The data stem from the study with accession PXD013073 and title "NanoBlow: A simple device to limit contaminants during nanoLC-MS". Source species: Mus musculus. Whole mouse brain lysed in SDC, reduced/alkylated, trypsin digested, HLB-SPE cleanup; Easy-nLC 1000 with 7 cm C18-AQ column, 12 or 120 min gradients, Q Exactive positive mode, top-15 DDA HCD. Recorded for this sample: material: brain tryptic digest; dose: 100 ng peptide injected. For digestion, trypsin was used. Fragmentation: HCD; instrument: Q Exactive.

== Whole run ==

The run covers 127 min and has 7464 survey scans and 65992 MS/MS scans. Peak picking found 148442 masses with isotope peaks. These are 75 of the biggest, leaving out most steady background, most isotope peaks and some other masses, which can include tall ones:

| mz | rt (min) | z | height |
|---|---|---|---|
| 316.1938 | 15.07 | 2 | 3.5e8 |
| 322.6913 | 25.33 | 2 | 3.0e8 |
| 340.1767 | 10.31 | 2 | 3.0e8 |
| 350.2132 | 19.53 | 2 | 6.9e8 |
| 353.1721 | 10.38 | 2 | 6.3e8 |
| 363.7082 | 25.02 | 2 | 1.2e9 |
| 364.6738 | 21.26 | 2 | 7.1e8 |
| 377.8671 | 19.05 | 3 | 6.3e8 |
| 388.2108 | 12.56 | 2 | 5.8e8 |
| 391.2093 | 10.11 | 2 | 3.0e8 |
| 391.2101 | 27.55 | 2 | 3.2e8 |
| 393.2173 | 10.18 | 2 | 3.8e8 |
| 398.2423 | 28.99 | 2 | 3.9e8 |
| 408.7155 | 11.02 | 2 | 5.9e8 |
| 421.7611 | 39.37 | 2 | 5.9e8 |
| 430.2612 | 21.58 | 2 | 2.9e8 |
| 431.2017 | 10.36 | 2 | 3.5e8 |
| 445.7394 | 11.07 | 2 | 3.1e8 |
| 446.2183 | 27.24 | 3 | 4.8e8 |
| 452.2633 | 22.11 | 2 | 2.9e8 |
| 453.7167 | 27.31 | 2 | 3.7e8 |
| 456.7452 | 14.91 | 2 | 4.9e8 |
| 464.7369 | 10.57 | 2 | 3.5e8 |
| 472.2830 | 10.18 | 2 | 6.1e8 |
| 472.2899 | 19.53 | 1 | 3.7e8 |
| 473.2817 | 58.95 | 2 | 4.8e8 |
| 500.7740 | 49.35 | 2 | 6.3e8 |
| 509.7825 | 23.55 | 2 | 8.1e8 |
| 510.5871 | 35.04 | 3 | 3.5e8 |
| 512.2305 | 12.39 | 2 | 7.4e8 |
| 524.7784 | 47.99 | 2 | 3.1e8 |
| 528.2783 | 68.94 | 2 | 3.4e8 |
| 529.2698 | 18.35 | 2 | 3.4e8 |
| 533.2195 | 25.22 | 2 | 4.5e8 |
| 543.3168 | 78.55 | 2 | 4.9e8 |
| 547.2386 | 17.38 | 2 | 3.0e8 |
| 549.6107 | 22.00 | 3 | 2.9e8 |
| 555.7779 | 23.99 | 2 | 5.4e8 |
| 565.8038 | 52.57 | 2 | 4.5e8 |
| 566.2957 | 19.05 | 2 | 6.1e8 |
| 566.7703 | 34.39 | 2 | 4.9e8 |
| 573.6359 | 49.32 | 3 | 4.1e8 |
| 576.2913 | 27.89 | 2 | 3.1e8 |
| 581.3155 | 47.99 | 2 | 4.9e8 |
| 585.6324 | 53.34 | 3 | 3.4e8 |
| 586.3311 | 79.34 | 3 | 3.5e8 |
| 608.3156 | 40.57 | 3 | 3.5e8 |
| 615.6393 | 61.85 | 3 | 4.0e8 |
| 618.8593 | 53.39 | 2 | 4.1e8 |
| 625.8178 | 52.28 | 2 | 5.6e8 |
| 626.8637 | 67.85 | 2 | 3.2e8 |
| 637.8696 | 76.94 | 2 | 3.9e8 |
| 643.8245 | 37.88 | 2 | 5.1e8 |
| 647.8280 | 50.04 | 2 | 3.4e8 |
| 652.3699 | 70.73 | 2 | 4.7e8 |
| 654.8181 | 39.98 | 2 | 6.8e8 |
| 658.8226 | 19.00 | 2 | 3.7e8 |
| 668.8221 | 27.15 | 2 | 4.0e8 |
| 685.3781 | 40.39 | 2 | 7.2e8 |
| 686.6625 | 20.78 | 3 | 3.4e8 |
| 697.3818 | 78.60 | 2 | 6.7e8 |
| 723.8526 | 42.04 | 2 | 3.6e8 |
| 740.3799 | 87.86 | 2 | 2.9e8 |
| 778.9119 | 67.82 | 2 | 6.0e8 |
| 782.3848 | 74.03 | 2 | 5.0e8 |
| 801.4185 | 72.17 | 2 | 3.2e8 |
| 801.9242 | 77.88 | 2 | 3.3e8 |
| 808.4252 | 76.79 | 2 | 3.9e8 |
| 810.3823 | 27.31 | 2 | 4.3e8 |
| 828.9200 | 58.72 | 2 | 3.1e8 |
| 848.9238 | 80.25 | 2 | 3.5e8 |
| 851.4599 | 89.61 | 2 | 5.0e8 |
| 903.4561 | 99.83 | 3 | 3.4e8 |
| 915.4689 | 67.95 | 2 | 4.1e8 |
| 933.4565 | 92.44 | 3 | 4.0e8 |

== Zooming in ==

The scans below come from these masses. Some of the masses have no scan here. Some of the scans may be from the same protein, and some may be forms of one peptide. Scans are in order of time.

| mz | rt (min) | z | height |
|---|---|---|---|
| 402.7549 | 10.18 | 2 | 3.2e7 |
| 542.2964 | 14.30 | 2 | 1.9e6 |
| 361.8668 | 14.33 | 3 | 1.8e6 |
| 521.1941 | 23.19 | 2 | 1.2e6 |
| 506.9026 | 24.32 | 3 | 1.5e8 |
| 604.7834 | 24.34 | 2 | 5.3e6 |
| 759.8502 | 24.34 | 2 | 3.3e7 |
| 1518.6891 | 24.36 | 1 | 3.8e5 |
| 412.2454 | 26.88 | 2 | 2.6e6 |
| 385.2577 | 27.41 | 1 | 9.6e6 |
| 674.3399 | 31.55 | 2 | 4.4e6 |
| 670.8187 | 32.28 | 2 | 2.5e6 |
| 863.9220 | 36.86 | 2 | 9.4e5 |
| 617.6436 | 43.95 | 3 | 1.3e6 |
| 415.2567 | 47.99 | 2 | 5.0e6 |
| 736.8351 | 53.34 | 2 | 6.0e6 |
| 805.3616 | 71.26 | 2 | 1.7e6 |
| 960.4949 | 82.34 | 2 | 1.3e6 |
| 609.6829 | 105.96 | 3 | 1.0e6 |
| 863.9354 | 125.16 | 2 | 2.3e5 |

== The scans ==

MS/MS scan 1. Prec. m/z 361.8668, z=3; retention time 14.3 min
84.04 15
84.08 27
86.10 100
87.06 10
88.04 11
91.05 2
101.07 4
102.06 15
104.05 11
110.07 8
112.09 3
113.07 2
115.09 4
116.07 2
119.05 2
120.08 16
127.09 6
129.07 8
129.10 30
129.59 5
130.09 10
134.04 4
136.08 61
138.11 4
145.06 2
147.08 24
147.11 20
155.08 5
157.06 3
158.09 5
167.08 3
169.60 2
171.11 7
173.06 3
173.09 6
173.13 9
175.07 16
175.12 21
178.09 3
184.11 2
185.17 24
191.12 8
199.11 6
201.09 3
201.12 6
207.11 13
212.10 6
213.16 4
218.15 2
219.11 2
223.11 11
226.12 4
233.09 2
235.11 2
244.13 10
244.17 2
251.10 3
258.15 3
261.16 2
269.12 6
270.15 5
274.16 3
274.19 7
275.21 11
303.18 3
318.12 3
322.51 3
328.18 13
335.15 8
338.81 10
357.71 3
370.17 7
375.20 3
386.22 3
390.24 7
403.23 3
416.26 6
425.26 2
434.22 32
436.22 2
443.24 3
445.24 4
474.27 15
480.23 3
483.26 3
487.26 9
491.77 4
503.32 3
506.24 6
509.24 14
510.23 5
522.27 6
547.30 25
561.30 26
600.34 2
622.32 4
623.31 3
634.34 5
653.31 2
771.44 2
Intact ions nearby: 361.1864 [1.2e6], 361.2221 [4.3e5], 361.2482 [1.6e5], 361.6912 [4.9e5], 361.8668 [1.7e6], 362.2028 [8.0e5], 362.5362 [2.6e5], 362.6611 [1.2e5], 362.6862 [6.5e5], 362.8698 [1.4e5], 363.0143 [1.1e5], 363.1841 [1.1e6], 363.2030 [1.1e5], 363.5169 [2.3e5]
Peak annotations:
m/z 147.11: y1
m/z 275.21: y2
m/z 138.11: y2++
m/z 390.24: y3
m/z 503.32: y4
m/z 357.71: y6++
m/z 771.44: y7
m/z 386.22: y7++
m/z 443.24: y8++
m/z 491.77: y9++
m/z 328.18: y9+++
m/z 199.11: b2
m/z 370.17: b4
m/z 129.10: y1-H2O
m/z 130.09: y1-NH3
m/z 129.59: y2-NH3++
m/z 600.34: y5-NH3
m/z 483.26: y9-NH3++
m/z 171.11: a2
m/z 269.12: internal PNG
m/z 84.08: Imm-K-NH3
m/z 86.10: Imm-L/I
m/z 87.06: Imm-N
m/z 88.04: Imm-D
Potential peptides:
1. TPNGPNIDKK, confident

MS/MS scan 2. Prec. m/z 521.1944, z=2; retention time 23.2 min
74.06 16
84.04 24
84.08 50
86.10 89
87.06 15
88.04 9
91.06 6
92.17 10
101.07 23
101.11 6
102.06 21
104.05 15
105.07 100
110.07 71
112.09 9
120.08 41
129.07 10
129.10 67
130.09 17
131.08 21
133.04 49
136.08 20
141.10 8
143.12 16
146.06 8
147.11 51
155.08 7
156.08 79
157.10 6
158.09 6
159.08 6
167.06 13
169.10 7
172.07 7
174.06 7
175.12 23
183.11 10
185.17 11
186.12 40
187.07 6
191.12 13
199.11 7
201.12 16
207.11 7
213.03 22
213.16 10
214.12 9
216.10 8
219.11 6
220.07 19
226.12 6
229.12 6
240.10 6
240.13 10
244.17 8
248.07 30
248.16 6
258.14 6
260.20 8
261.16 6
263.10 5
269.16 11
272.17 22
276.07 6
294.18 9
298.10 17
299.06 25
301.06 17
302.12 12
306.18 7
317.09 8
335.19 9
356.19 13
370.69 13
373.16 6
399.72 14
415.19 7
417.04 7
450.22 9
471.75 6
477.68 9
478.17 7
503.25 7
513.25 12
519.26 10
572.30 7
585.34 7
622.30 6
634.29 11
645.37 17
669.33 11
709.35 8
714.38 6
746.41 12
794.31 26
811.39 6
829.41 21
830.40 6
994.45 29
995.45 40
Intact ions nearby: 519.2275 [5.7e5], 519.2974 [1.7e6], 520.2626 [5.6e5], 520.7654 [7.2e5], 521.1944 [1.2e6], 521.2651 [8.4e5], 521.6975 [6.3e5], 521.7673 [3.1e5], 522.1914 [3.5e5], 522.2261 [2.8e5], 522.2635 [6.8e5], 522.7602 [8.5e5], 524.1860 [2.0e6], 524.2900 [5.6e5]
Peak annotations:
m/z 156.08: y1
m/z 269.16: y2
m/z 356.19: y3
m/z 519.26: y4
m/z 634.29: y5
m/z 794.31: y6
m/z 477.68: y7++
m/z 248.07: b2
m/z 220.07: a2
m/z 86.10: Imm-L/I
m/z 88.04: Imm-D
m/z 110.07: Imm-H
m/z 133.04: Imm-C(cam)
m/z 136.08: Imm-Y
Potential peptides:
1. SC(cam)C(cam)DYSLH, fairly confident

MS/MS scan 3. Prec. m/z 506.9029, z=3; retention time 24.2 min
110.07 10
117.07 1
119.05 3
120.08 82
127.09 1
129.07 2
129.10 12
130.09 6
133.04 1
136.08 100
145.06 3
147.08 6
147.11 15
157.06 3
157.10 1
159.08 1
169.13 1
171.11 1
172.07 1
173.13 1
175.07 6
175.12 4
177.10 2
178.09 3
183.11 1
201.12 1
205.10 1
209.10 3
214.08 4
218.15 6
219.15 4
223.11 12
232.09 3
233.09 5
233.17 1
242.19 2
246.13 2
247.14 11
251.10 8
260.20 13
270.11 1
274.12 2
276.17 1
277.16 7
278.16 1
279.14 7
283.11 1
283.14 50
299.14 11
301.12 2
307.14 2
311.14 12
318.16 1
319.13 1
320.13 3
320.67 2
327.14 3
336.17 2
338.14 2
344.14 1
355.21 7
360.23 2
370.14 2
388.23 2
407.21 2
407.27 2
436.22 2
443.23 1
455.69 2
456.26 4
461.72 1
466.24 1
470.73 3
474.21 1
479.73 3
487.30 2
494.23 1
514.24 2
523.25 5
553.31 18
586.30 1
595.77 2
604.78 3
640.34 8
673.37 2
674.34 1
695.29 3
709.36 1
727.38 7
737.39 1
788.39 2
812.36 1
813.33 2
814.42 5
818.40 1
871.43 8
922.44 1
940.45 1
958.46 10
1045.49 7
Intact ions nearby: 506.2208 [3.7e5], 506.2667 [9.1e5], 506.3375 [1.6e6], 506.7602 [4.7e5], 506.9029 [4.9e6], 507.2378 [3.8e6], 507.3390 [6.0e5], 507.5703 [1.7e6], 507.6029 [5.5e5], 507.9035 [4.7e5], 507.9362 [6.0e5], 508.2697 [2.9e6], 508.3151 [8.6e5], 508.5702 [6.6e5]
Peak annotations:
m/z 147.11: y1
m/z 218.15: y2
m/z 355.21: y3
m/z 456.26: y4
m/z 553.31: y5
m/z 277.16: y5++
m/z 640.34: y6
m/z 320.67: y6++
m/z 727.38: y7
m/z 871.43: y9
m/z 436.22: y9++
m/z 958.46: y10
m/z 479.73: y10++
m/z 1045.49: y11
m/z 523.25: y11++
m/z 604.78: y12++
m/z 311.14: b2
m/z 474.21: b3
m/z 129.10: y1-H2O
m/z 130.09: y1-NH3
m/z 201.12: y2-NH3
m/z 709.36: y7-H2O
m/z 940.45: y10-H2O
m/z 470.73: y10-H2O++
m/z 514.24: y11-H2O++
m/z 595.77: y12-H2O++
m/z 283.14: a2
m/z 117.07: internal SG-CO
m/z 145.06: internal SG
m/z 147.08: internal SS-CO
m/z 157.06: internal SS-H2O
m/z 175.07: internal SS
m/z 209.10: internal HA
m/z 214.08: internal SSG-H2O
m/z 223.11: internal YS-CO
m/z 232.09: internal SSG
m/z 233.09: internal YS-H2O
m/z 251.10: internal YS
m/z 299.14: internal YY-CO
m/z 318.16: internal PTH-H2O
m/z 319.13: internal SSGS
m/z 327.14: internal YY
m/z 336.17: internal PTH
m/z 407.21: internal PTHA
m/z 110.07: Imm-H
m/z 120.08: Imm-F
m/z 136.08: Imm-Y
Potential peptides:
1. FYYSSGSSSPTHAK, confident

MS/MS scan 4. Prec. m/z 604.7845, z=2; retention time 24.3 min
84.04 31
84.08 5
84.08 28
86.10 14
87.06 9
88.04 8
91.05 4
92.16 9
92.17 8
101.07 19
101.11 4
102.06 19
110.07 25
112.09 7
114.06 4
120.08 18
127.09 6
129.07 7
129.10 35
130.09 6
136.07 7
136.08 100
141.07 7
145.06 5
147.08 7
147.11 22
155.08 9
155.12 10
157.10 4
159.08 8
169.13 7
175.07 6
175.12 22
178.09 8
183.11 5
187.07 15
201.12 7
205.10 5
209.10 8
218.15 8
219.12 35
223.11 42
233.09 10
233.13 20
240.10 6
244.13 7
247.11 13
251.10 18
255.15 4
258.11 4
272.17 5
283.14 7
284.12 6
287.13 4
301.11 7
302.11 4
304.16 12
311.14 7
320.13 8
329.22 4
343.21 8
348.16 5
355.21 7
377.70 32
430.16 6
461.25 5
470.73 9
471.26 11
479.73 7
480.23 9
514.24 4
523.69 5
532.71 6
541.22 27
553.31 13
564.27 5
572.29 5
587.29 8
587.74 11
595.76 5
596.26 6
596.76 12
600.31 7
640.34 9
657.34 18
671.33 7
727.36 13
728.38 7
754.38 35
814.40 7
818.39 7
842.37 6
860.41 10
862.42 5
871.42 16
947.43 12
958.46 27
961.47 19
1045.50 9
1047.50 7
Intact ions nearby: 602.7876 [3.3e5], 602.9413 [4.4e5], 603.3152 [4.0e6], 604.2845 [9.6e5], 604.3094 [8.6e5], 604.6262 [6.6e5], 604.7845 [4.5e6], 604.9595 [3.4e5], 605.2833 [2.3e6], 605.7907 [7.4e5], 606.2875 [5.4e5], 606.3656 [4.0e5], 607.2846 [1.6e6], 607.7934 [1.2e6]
Against scan 3, this peptide measures about 310.13 Da lighter. The two peak together, so the shorter may have broken off the longer in the ion source. Recurring here: that scan's y3, y5, y6, y7, y9, y10, y10++ and y11.
Peak annotations:
m/z 147.11: y1
m/z 218.15: y2
m/z 355.21: y3
m/z 553.31: y5
m/z 640.34: y6
m/z 727.36: y7
m/z 814.40: y8
m/z 871.42: y9
m/z 958.46: y10
m/z 479.73: y10++
m/z 1045.50: y11
m/z 251.10: b2
m/z 129.10: y1-H2O
m/z 130.09: y1-NH3
m/z 201.12: y2-NH3
m/z 470.73: y10-H2O++
m/z 514.24: y11-H2O++
m/z 233.09: b2-H2O
m/z 320.13: b3-H2O
m/z 223.11: a2
m/z 596.26: p-NH3++
m/z 84.08: Imm-K-NH3
m/z 101.11: Imm-K
m/z 110.07: Imm-H
m/z 136.08: Imm-Y
m/z 480.23: y10++ 13C
Potential peptides:
1. YSSGSSSPTHAK, confident

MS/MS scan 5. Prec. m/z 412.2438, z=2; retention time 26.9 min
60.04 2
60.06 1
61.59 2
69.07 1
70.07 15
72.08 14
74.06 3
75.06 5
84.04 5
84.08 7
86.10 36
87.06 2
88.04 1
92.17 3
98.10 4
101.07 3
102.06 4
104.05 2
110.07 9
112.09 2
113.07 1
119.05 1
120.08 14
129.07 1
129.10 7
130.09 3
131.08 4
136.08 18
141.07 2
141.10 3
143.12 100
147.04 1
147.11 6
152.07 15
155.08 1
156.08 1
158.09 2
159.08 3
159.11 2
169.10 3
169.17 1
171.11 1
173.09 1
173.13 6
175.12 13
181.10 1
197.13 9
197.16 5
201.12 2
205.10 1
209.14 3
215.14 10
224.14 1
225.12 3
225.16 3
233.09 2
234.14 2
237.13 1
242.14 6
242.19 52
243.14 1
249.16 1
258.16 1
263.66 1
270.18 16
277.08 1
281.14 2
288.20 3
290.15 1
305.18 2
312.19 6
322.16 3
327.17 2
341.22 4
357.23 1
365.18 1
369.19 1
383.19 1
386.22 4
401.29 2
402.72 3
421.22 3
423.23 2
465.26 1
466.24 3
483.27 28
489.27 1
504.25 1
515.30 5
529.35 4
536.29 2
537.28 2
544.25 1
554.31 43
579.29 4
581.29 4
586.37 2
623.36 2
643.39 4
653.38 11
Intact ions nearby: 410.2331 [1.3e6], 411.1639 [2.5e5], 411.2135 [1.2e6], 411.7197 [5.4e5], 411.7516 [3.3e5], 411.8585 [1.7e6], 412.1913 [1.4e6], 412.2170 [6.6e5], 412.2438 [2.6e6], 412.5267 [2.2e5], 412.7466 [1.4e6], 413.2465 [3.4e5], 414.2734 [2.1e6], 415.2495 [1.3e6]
Peak annotations:
m/z 175.12: y1
m/z 386.22: y4
m/z 483.27: y5
m/z 242.14: y5++
m/z 554.31: y6
m/z 653.38: y7
m/z 171.11: b1
m/z 270.18: b2
m/z 341.22: b3
m/z 158.09: y1-NH3
m/z 369.19: y4-NH3
m/z 466.24: y5-NH3
m/z 537.28: y6-NH3
m/z 143.12: a1
m/z 242.19: a2
m/z 141.10: internal AP-CO
m/z 155.08: internal PG
m/z 169.10: internal AP
m/z 70.07: Imm-P
m/z 72.08: Imm-V
m/z 86.10: Imm-L/I
m/z 112.09: Imm-R-NH3
Potential peptides:
1. (cam)-IVAPPGGR, fairly confident

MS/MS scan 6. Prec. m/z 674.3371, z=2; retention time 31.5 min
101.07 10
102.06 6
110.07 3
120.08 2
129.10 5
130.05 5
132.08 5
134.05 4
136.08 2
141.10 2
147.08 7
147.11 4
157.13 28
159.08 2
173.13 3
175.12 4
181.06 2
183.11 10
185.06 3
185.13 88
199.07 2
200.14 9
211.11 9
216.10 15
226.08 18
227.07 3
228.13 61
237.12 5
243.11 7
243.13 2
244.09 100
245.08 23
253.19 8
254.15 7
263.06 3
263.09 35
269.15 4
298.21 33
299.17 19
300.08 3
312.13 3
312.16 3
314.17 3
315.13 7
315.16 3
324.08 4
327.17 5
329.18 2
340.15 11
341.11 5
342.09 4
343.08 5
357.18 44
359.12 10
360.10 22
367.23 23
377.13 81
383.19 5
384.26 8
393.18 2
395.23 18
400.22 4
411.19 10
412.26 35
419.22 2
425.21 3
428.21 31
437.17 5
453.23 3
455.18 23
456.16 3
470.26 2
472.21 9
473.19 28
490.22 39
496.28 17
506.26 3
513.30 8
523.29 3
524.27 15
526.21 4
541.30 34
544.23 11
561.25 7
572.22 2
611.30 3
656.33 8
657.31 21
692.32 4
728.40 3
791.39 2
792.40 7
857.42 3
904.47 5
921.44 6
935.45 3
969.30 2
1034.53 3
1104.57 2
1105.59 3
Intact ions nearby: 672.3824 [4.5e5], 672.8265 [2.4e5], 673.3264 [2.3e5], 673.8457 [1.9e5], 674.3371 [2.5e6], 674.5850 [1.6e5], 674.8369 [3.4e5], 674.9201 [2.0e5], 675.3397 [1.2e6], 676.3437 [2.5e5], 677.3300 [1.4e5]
Peak annotations: none made
Potential peptides: no confident match

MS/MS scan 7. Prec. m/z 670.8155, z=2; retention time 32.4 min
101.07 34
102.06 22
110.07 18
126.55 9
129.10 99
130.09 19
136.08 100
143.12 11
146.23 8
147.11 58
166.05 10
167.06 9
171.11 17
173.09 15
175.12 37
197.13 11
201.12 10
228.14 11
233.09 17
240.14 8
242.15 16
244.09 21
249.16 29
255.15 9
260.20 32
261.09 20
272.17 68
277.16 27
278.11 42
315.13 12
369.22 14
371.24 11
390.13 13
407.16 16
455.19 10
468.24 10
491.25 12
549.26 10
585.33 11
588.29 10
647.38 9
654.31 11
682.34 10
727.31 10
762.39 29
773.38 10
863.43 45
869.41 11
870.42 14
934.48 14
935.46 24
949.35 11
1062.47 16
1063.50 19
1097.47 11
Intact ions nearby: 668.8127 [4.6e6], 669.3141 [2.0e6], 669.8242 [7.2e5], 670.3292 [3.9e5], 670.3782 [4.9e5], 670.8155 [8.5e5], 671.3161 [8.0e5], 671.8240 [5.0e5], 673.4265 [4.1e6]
Peak annotations:
m/z 175.12: y1
m/z 272.17: y2
m/z 371.24: y3
m/z 762.39: y7
m/z 863.43: y8
m/z 934.48: y9
m/z 1063.50: y10
m/z 278.11: b2
m/z 407.16: b3
m/z 255.15: y2-NH3
m/z 261.09: b2-NH3
m/z 390.13: b3-NH3
m/z 315.13: internal NEA
m/z 102.06: Imm-E
m/z 136.08: Imm-Y
Potential peptides:
1. YNEATGGNYVPR, confident

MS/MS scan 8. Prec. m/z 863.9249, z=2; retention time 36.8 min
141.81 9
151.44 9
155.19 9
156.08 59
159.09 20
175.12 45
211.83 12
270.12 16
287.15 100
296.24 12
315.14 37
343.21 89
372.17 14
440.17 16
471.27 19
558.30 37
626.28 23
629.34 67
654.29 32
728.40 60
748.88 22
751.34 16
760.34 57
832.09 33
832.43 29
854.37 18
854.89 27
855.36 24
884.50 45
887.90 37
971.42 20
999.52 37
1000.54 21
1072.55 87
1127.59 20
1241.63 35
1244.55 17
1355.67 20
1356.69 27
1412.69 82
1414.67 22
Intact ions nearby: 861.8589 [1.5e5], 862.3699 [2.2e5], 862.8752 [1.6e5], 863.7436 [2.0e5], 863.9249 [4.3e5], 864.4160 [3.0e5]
Peak annotations: none made
Potential peptides: unknown

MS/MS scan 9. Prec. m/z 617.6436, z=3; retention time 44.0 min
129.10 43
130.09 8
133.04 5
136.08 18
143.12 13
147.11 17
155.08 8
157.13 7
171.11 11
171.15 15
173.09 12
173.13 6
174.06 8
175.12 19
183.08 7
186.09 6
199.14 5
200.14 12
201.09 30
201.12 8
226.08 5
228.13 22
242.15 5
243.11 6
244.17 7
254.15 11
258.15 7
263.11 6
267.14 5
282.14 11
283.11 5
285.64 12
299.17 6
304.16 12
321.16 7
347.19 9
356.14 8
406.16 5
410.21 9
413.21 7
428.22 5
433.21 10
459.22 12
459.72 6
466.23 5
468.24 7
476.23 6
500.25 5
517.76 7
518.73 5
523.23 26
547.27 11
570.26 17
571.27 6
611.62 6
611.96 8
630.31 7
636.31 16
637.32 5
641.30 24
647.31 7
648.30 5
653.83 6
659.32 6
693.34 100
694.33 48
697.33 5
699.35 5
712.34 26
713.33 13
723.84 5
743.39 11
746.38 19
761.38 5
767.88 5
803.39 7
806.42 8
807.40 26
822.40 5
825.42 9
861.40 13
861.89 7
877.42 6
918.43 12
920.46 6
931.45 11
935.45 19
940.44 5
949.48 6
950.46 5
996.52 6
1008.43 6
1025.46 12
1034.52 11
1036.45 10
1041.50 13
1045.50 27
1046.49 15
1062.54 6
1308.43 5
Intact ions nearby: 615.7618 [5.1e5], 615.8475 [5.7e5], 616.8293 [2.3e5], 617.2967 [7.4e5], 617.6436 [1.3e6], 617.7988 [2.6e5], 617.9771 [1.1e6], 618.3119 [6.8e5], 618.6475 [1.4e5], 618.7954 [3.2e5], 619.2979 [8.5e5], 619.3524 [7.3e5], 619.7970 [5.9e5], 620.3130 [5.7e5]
Peak annotations:
m/z 175.12: y1
m/z 523.23: y4
m/z 636.31: y5
m/z 693.34: y6
m/z 806.42: y7
m/z 920.46: y8
m/z 647.31: b5
m/z 746.38: b6
m/z 803.39: b7
m/z 931.45: b8
m/z 466.23: b8++
m/z 1045.50: b9
m/z 571.27: b10-NH3++
m/z 699.35: b13-H2O++
m/z 611.62: p-H2O+++
m/z 611.96: p-NH3+++
m/z 258.15: internal GLS
m/z 413.21: internal GQNI
m/z 133.04: Imm-C(cam)
m/z 136.08: Imm-Y
Potential peptides:
1. KPEEYVGQNIGLSTC(cam)R, confident
Likely interfering peptide: KFEEFQTDLAAHEER [z=3] - y2 304.16, y3 433.21, y4 570.26, y5 641.30, y6 712.34, y7 825.42, b8 1025.46, y9 1041.50

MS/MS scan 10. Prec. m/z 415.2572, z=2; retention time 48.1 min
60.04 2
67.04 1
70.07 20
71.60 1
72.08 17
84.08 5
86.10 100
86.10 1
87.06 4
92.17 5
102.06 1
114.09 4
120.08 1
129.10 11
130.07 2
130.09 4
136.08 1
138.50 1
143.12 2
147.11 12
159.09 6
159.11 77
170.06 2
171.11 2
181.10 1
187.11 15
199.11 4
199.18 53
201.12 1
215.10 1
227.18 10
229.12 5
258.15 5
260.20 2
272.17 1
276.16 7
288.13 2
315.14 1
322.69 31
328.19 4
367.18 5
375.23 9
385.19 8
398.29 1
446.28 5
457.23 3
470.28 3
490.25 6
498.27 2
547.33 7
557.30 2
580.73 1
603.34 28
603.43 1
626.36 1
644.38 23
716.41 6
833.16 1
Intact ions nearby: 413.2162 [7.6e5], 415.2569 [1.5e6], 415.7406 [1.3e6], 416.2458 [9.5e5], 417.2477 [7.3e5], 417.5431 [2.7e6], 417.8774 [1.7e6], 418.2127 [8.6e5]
Peak annotations:
m/z 147.11: y1
m/z 276.16: y2
m/z 375.23: y3
m/z 490.25: y4
m/z 603.34: y5
m/z 716.41: y6
m/z 227.18: b2
m/z 129.10: y1-H2O
m/z 130.09: y1-NH3
m/z 258.15: y2-H2O
m/z 199.18: a2
m/z 187.11: internal DV-CO
m/z 201.12: internal LD-CO
m/z 215.10: internal DV
m/z 229.12: internal LD
m/z 328.19: internal LDV
m/z 457.23: internal LDVE
m/z 72.08: Imm-V
m/z 84.08: Imm-K-NH3
m/z 86.10: Imm-L/I
m/z 102.06: Imm-E
Potential peptides:
1. LILDVEK, confident

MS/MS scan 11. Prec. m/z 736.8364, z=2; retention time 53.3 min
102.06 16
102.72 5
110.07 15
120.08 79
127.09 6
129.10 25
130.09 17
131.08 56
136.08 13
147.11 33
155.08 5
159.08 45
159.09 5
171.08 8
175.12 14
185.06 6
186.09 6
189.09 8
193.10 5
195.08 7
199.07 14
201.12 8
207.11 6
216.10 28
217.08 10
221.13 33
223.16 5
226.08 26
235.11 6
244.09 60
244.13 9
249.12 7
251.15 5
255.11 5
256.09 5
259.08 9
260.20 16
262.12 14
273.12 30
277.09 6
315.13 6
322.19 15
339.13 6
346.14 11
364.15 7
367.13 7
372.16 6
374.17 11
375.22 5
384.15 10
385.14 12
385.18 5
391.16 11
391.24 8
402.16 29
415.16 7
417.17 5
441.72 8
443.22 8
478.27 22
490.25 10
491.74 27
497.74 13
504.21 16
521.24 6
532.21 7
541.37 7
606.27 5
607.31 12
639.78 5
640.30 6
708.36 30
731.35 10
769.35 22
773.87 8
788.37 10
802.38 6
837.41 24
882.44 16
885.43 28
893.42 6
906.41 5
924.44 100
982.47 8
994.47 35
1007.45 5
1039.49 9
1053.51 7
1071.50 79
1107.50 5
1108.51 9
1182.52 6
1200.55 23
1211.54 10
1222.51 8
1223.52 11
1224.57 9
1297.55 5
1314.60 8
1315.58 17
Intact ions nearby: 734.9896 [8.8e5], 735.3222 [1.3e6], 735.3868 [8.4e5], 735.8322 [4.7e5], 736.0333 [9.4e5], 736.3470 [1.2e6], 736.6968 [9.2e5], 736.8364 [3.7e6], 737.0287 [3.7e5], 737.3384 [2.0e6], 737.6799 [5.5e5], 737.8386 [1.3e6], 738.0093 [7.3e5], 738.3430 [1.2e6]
Peak annotations:
m/z 147.11: y1
m/z 260.20: y2
m/z 391.24: y3
m/z 478.27: y4
m/z 607.31: y5
m/z 708.36: y6
m/z 837.41: y7
m/z 924.44: y8
m/z 1071.50: y9
m/z 1200.55: y10
m/z 1314.60: y11
m/z 159.08: b2
m/z 273.12: b3
m/z 402.16: b4
m/z 129.10: y1-H2O
m/z 130.09: y1-NH3
m/z 1297.55: y11-NH3
m/z 255.11: b3-H2O
m/z 256.09: b3-NH3
m/z 384.15: b4-H2O
m/z 385.14: b4-NH3
m/z 532.21: b5-NH3
m/z 131.08: a2
m/z 374.17: a4
m/z 186.09: internal AN
m/z 189.09: internal SE-CO
m/z 199.07: internal SE-H2O
m/z 207.11: internal FS-CO
m/z 216.10: internal NE-CO
m/z 217.08: internal SE
m/z 226.08: internal NE-H2O
m/z 235.11: internal FS
m/z 244.09: internal NE
m/z 346.14: internal EFS-H2O
m/z 364.15: internal EFS
m/z 391.16: internal NEF
m/z 102.06: Imm-E
m/z 120.08: Imm-F
Potential peptides:
1. SANEFSETESMLK, confident

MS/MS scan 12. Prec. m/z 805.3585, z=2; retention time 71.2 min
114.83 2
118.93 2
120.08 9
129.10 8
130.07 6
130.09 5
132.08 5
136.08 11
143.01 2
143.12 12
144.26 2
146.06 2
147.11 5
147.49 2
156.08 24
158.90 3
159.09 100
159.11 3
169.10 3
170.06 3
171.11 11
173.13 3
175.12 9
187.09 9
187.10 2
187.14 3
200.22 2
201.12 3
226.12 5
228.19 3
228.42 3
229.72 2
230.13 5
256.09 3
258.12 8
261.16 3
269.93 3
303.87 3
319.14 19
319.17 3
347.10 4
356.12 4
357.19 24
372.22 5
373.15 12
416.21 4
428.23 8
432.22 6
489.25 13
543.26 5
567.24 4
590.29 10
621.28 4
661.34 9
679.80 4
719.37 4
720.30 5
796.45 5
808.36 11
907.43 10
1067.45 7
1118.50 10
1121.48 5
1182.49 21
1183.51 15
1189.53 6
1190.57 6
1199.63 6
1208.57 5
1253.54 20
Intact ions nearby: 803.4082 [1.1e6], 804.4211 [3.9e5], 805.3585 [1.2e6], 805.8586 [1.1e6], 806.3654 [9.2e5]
Peak annotations:
m/z 156.08: y1
m/z 319.14: y2
m/z 432.22: y3
m/z 489.25: y4
m/z 590.29: y5
m/z 661.34: y6
m/z 808.36: y7
m/z 907.43: y8
m/z 1067.45: y9
m/z 1182.49: y10
m/z 1253.54: y11
m/z 720.30: y12++
m/z 171.11: b2
m/z 357.19: b3
m/z 428.23: b4
m/z 543.26: b5
m/z 1121.48: b10
m/z 1118.50: y10-CH4SO
m/z 1189.53: y11-CH4SO
m/z 143.12: a2
m/z 230.13: internal WA-CO
m/z 258.12: internal WA
m/z 347.10: internal ADC(cam)
m/z 373.15: internal WAD
m/z 136.08: Imm-Y
m/z 159.09: Imm-W
Potential peptides:
1. GLWADC(cam)VM(ox)ATGLYH, confident

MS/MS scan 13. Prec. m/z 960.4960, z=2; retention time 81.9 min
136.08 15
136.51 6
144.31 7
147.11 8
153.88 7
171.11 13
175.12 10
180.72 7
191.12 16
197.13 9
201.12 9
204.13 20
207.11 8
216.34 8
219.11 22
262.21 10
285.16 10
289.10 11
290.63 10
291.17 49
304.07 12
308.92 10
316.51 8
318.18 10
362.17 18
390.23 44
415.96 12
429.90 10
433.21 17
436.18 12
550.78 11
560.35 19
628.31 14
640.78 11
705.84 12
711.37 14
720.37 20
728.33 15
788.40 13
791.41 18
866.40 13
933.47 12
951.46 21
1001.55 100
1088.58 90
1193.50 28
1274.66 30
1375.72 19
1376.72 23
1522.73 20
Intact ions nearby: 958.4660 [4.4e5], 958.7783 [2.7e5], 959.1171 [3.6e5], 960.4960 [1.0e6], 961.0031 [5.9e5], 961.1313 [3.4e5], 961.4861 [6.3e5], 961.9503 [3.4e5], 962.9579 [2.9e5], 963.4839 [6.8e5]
Peak annotations:
m/z 147.11: y1
m/z 204.13: y2
m/z 291.17: y3
m/z 390.23: y4
m/z 560.35: y6
m/z 720.37: y7
m/z 791.41: y8
m/z 1001.55: y10
m/z 1088.58: y11
m/z 1274.66: y12
m/z 1375.72: y13
m/z 1522.73: y14
m/z 171.11: b2
m/z 788.40: y15-H2O++
m/z 628.31: b7-H2O
m/z 285.16: internal GVGA
m/z 1376.72: y13 13C
Potential peptides:
1. IGVGAM(ox)TWSPLAC(cam)GIVSGK, confident

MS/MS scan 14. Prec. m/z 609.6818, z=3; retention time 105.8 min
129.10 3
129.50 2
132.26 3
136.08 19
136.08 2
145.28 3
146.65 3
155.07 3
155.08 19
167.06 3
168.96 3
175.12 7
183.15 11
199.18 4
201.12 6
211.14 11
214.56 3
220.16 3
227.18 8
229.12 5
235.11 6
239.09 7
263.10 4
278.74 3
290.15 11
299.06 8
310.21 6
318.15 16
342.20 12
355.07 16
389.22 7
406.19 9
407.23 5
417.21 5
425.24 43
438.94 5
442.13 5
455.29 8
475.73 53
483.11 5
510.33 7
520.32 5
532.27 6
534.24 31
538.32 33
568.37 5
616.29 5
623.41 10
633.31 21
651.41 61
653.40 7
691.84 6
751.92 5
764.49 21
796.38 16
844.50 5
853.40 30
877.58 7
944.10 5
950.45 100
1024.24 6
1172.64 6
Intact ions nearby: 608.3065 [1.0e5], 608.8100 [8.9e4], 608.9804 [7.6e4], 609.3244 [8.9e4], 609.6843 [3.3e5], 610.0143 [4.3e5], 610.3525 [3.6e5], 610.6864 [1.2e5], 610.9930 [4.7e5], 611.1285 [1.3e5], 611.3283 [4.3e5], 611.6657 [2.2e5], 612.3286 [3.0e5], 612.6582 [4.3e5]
Peak annotations:
m/z 175.12: y1
m/z 406.19: y3
m/z 534.24: y4
m/z 633.31: y5
m/z 796.38: y6
m/z 853.40: y7
m/z 950.45: y8
m/z 475.73: y8++
m/z 532.27: y9++
m/z 211.14: b2
m/z 310.21: b3
m/z 425.24: b4
m/z 538.32: b5
m/z 651.41: b6
m/z 764.49: b7
m/z 877.58: b8
m/z 616.29: y5-NH3
m/z 407.23: b4-H2O
m/z 520.32: b5-H2O
m/z 183.15: a2
m/z 510.33: a5
m/z 623.41: a6
m/z 155.08: internal PG
m/z 199.18: internal IL-CO
m/z 201.12: internal DI-CO
m/z 227.18: internal IL
m/z 229.12: internal DI
m/z 318.15: internal PGY
m/z 342.20: internal DIL
m/z 417.21: internal PGYV
m/z 455.29: internal DILI
m/z 136.08: Imm-Y
Potential peptides:
1. PLVDILILPGYVQAC(cam)R, confident

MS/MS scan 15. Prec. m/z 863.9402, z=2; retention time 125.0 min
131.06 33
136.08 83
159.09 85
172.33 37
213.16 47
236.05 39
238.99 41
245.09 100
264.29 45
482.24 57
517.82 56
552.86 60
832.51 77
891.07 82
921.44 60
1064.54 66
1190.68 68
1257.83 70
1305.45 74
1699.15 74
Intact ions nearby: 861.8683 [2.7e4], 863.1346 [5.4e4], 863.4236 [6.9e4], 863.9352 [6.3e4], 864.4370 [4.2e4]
Peak annotations: none made
Potential peptides: unknown

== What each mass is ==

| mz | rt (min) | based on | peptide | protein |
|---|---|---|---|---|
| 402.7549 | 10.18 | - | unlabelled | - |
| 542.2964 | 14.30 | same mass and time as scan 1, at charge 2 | TPNGPNIDKK | Hsph1 |
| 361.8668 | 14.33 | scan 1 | TPNGPNIDKK | Hsph1 |
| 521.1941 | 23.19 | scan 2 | SC(cam)C(cam)DYSLH | Crmp1 (or a close relative) |
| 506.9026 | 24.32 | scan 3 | FYYSSGSSSPTHAK | Cldn11 |
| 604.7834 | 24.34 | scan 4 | YSSGSSSPTHAK | Cldn11 |
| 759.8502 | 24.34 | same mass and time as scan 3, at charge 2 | FYYSSGSSSPTHAK | Cldn11 |
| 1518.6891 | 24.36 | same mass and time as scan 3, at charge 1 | FYYSSGSSSPTHAK | Cldn11 |
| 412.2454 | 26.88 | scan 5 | (cam)-IVAPPGGR | Crmp1 (or a close relative) |
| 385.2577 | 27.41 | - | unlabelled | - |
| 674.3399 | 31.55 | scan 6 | unlabelled | - |
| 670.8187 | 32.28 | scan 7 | YNEATGGNYVPR | Tubb4a |
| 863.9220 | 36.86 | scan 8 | unlabelled | - |
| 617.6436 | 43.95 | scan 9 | KPEEYVGQNIGLSTC(cam)R | Nmral1 |
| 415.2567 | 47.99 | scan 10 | LILDVEK | Vat1l |
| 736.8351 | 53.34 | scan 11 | SANEFSETESMLK | Lta4h |
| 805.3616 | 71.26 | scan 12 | GLWADC(cam)VM(ox)ATGLYH | Cldn11 |
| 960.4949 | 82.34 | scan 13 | IGVGAM(ox)TWSPLAC(cam)GIVSGK | Kcnab2 |
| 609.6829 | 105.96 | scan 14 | PLVDILILPGYVQAC(cam)R | Cldn11 |
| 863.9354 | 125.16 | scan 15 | unlabelled | - |

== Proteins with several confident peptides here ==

- Scans 2 and 5: 2 peptides of Dihydropyrimidinase-related protein 1 (Crmp1, P97427). These scans cover residues 131-138 and 558-565 of its 572 residues. Each could also come from a close relative.
- Scans 3, 4, 12 and 14: 4 peptides of Claudin-11 (Cldn11, Q60771). These scans cover residues 51-64, 67-82 and 190-203 of its 207 residues.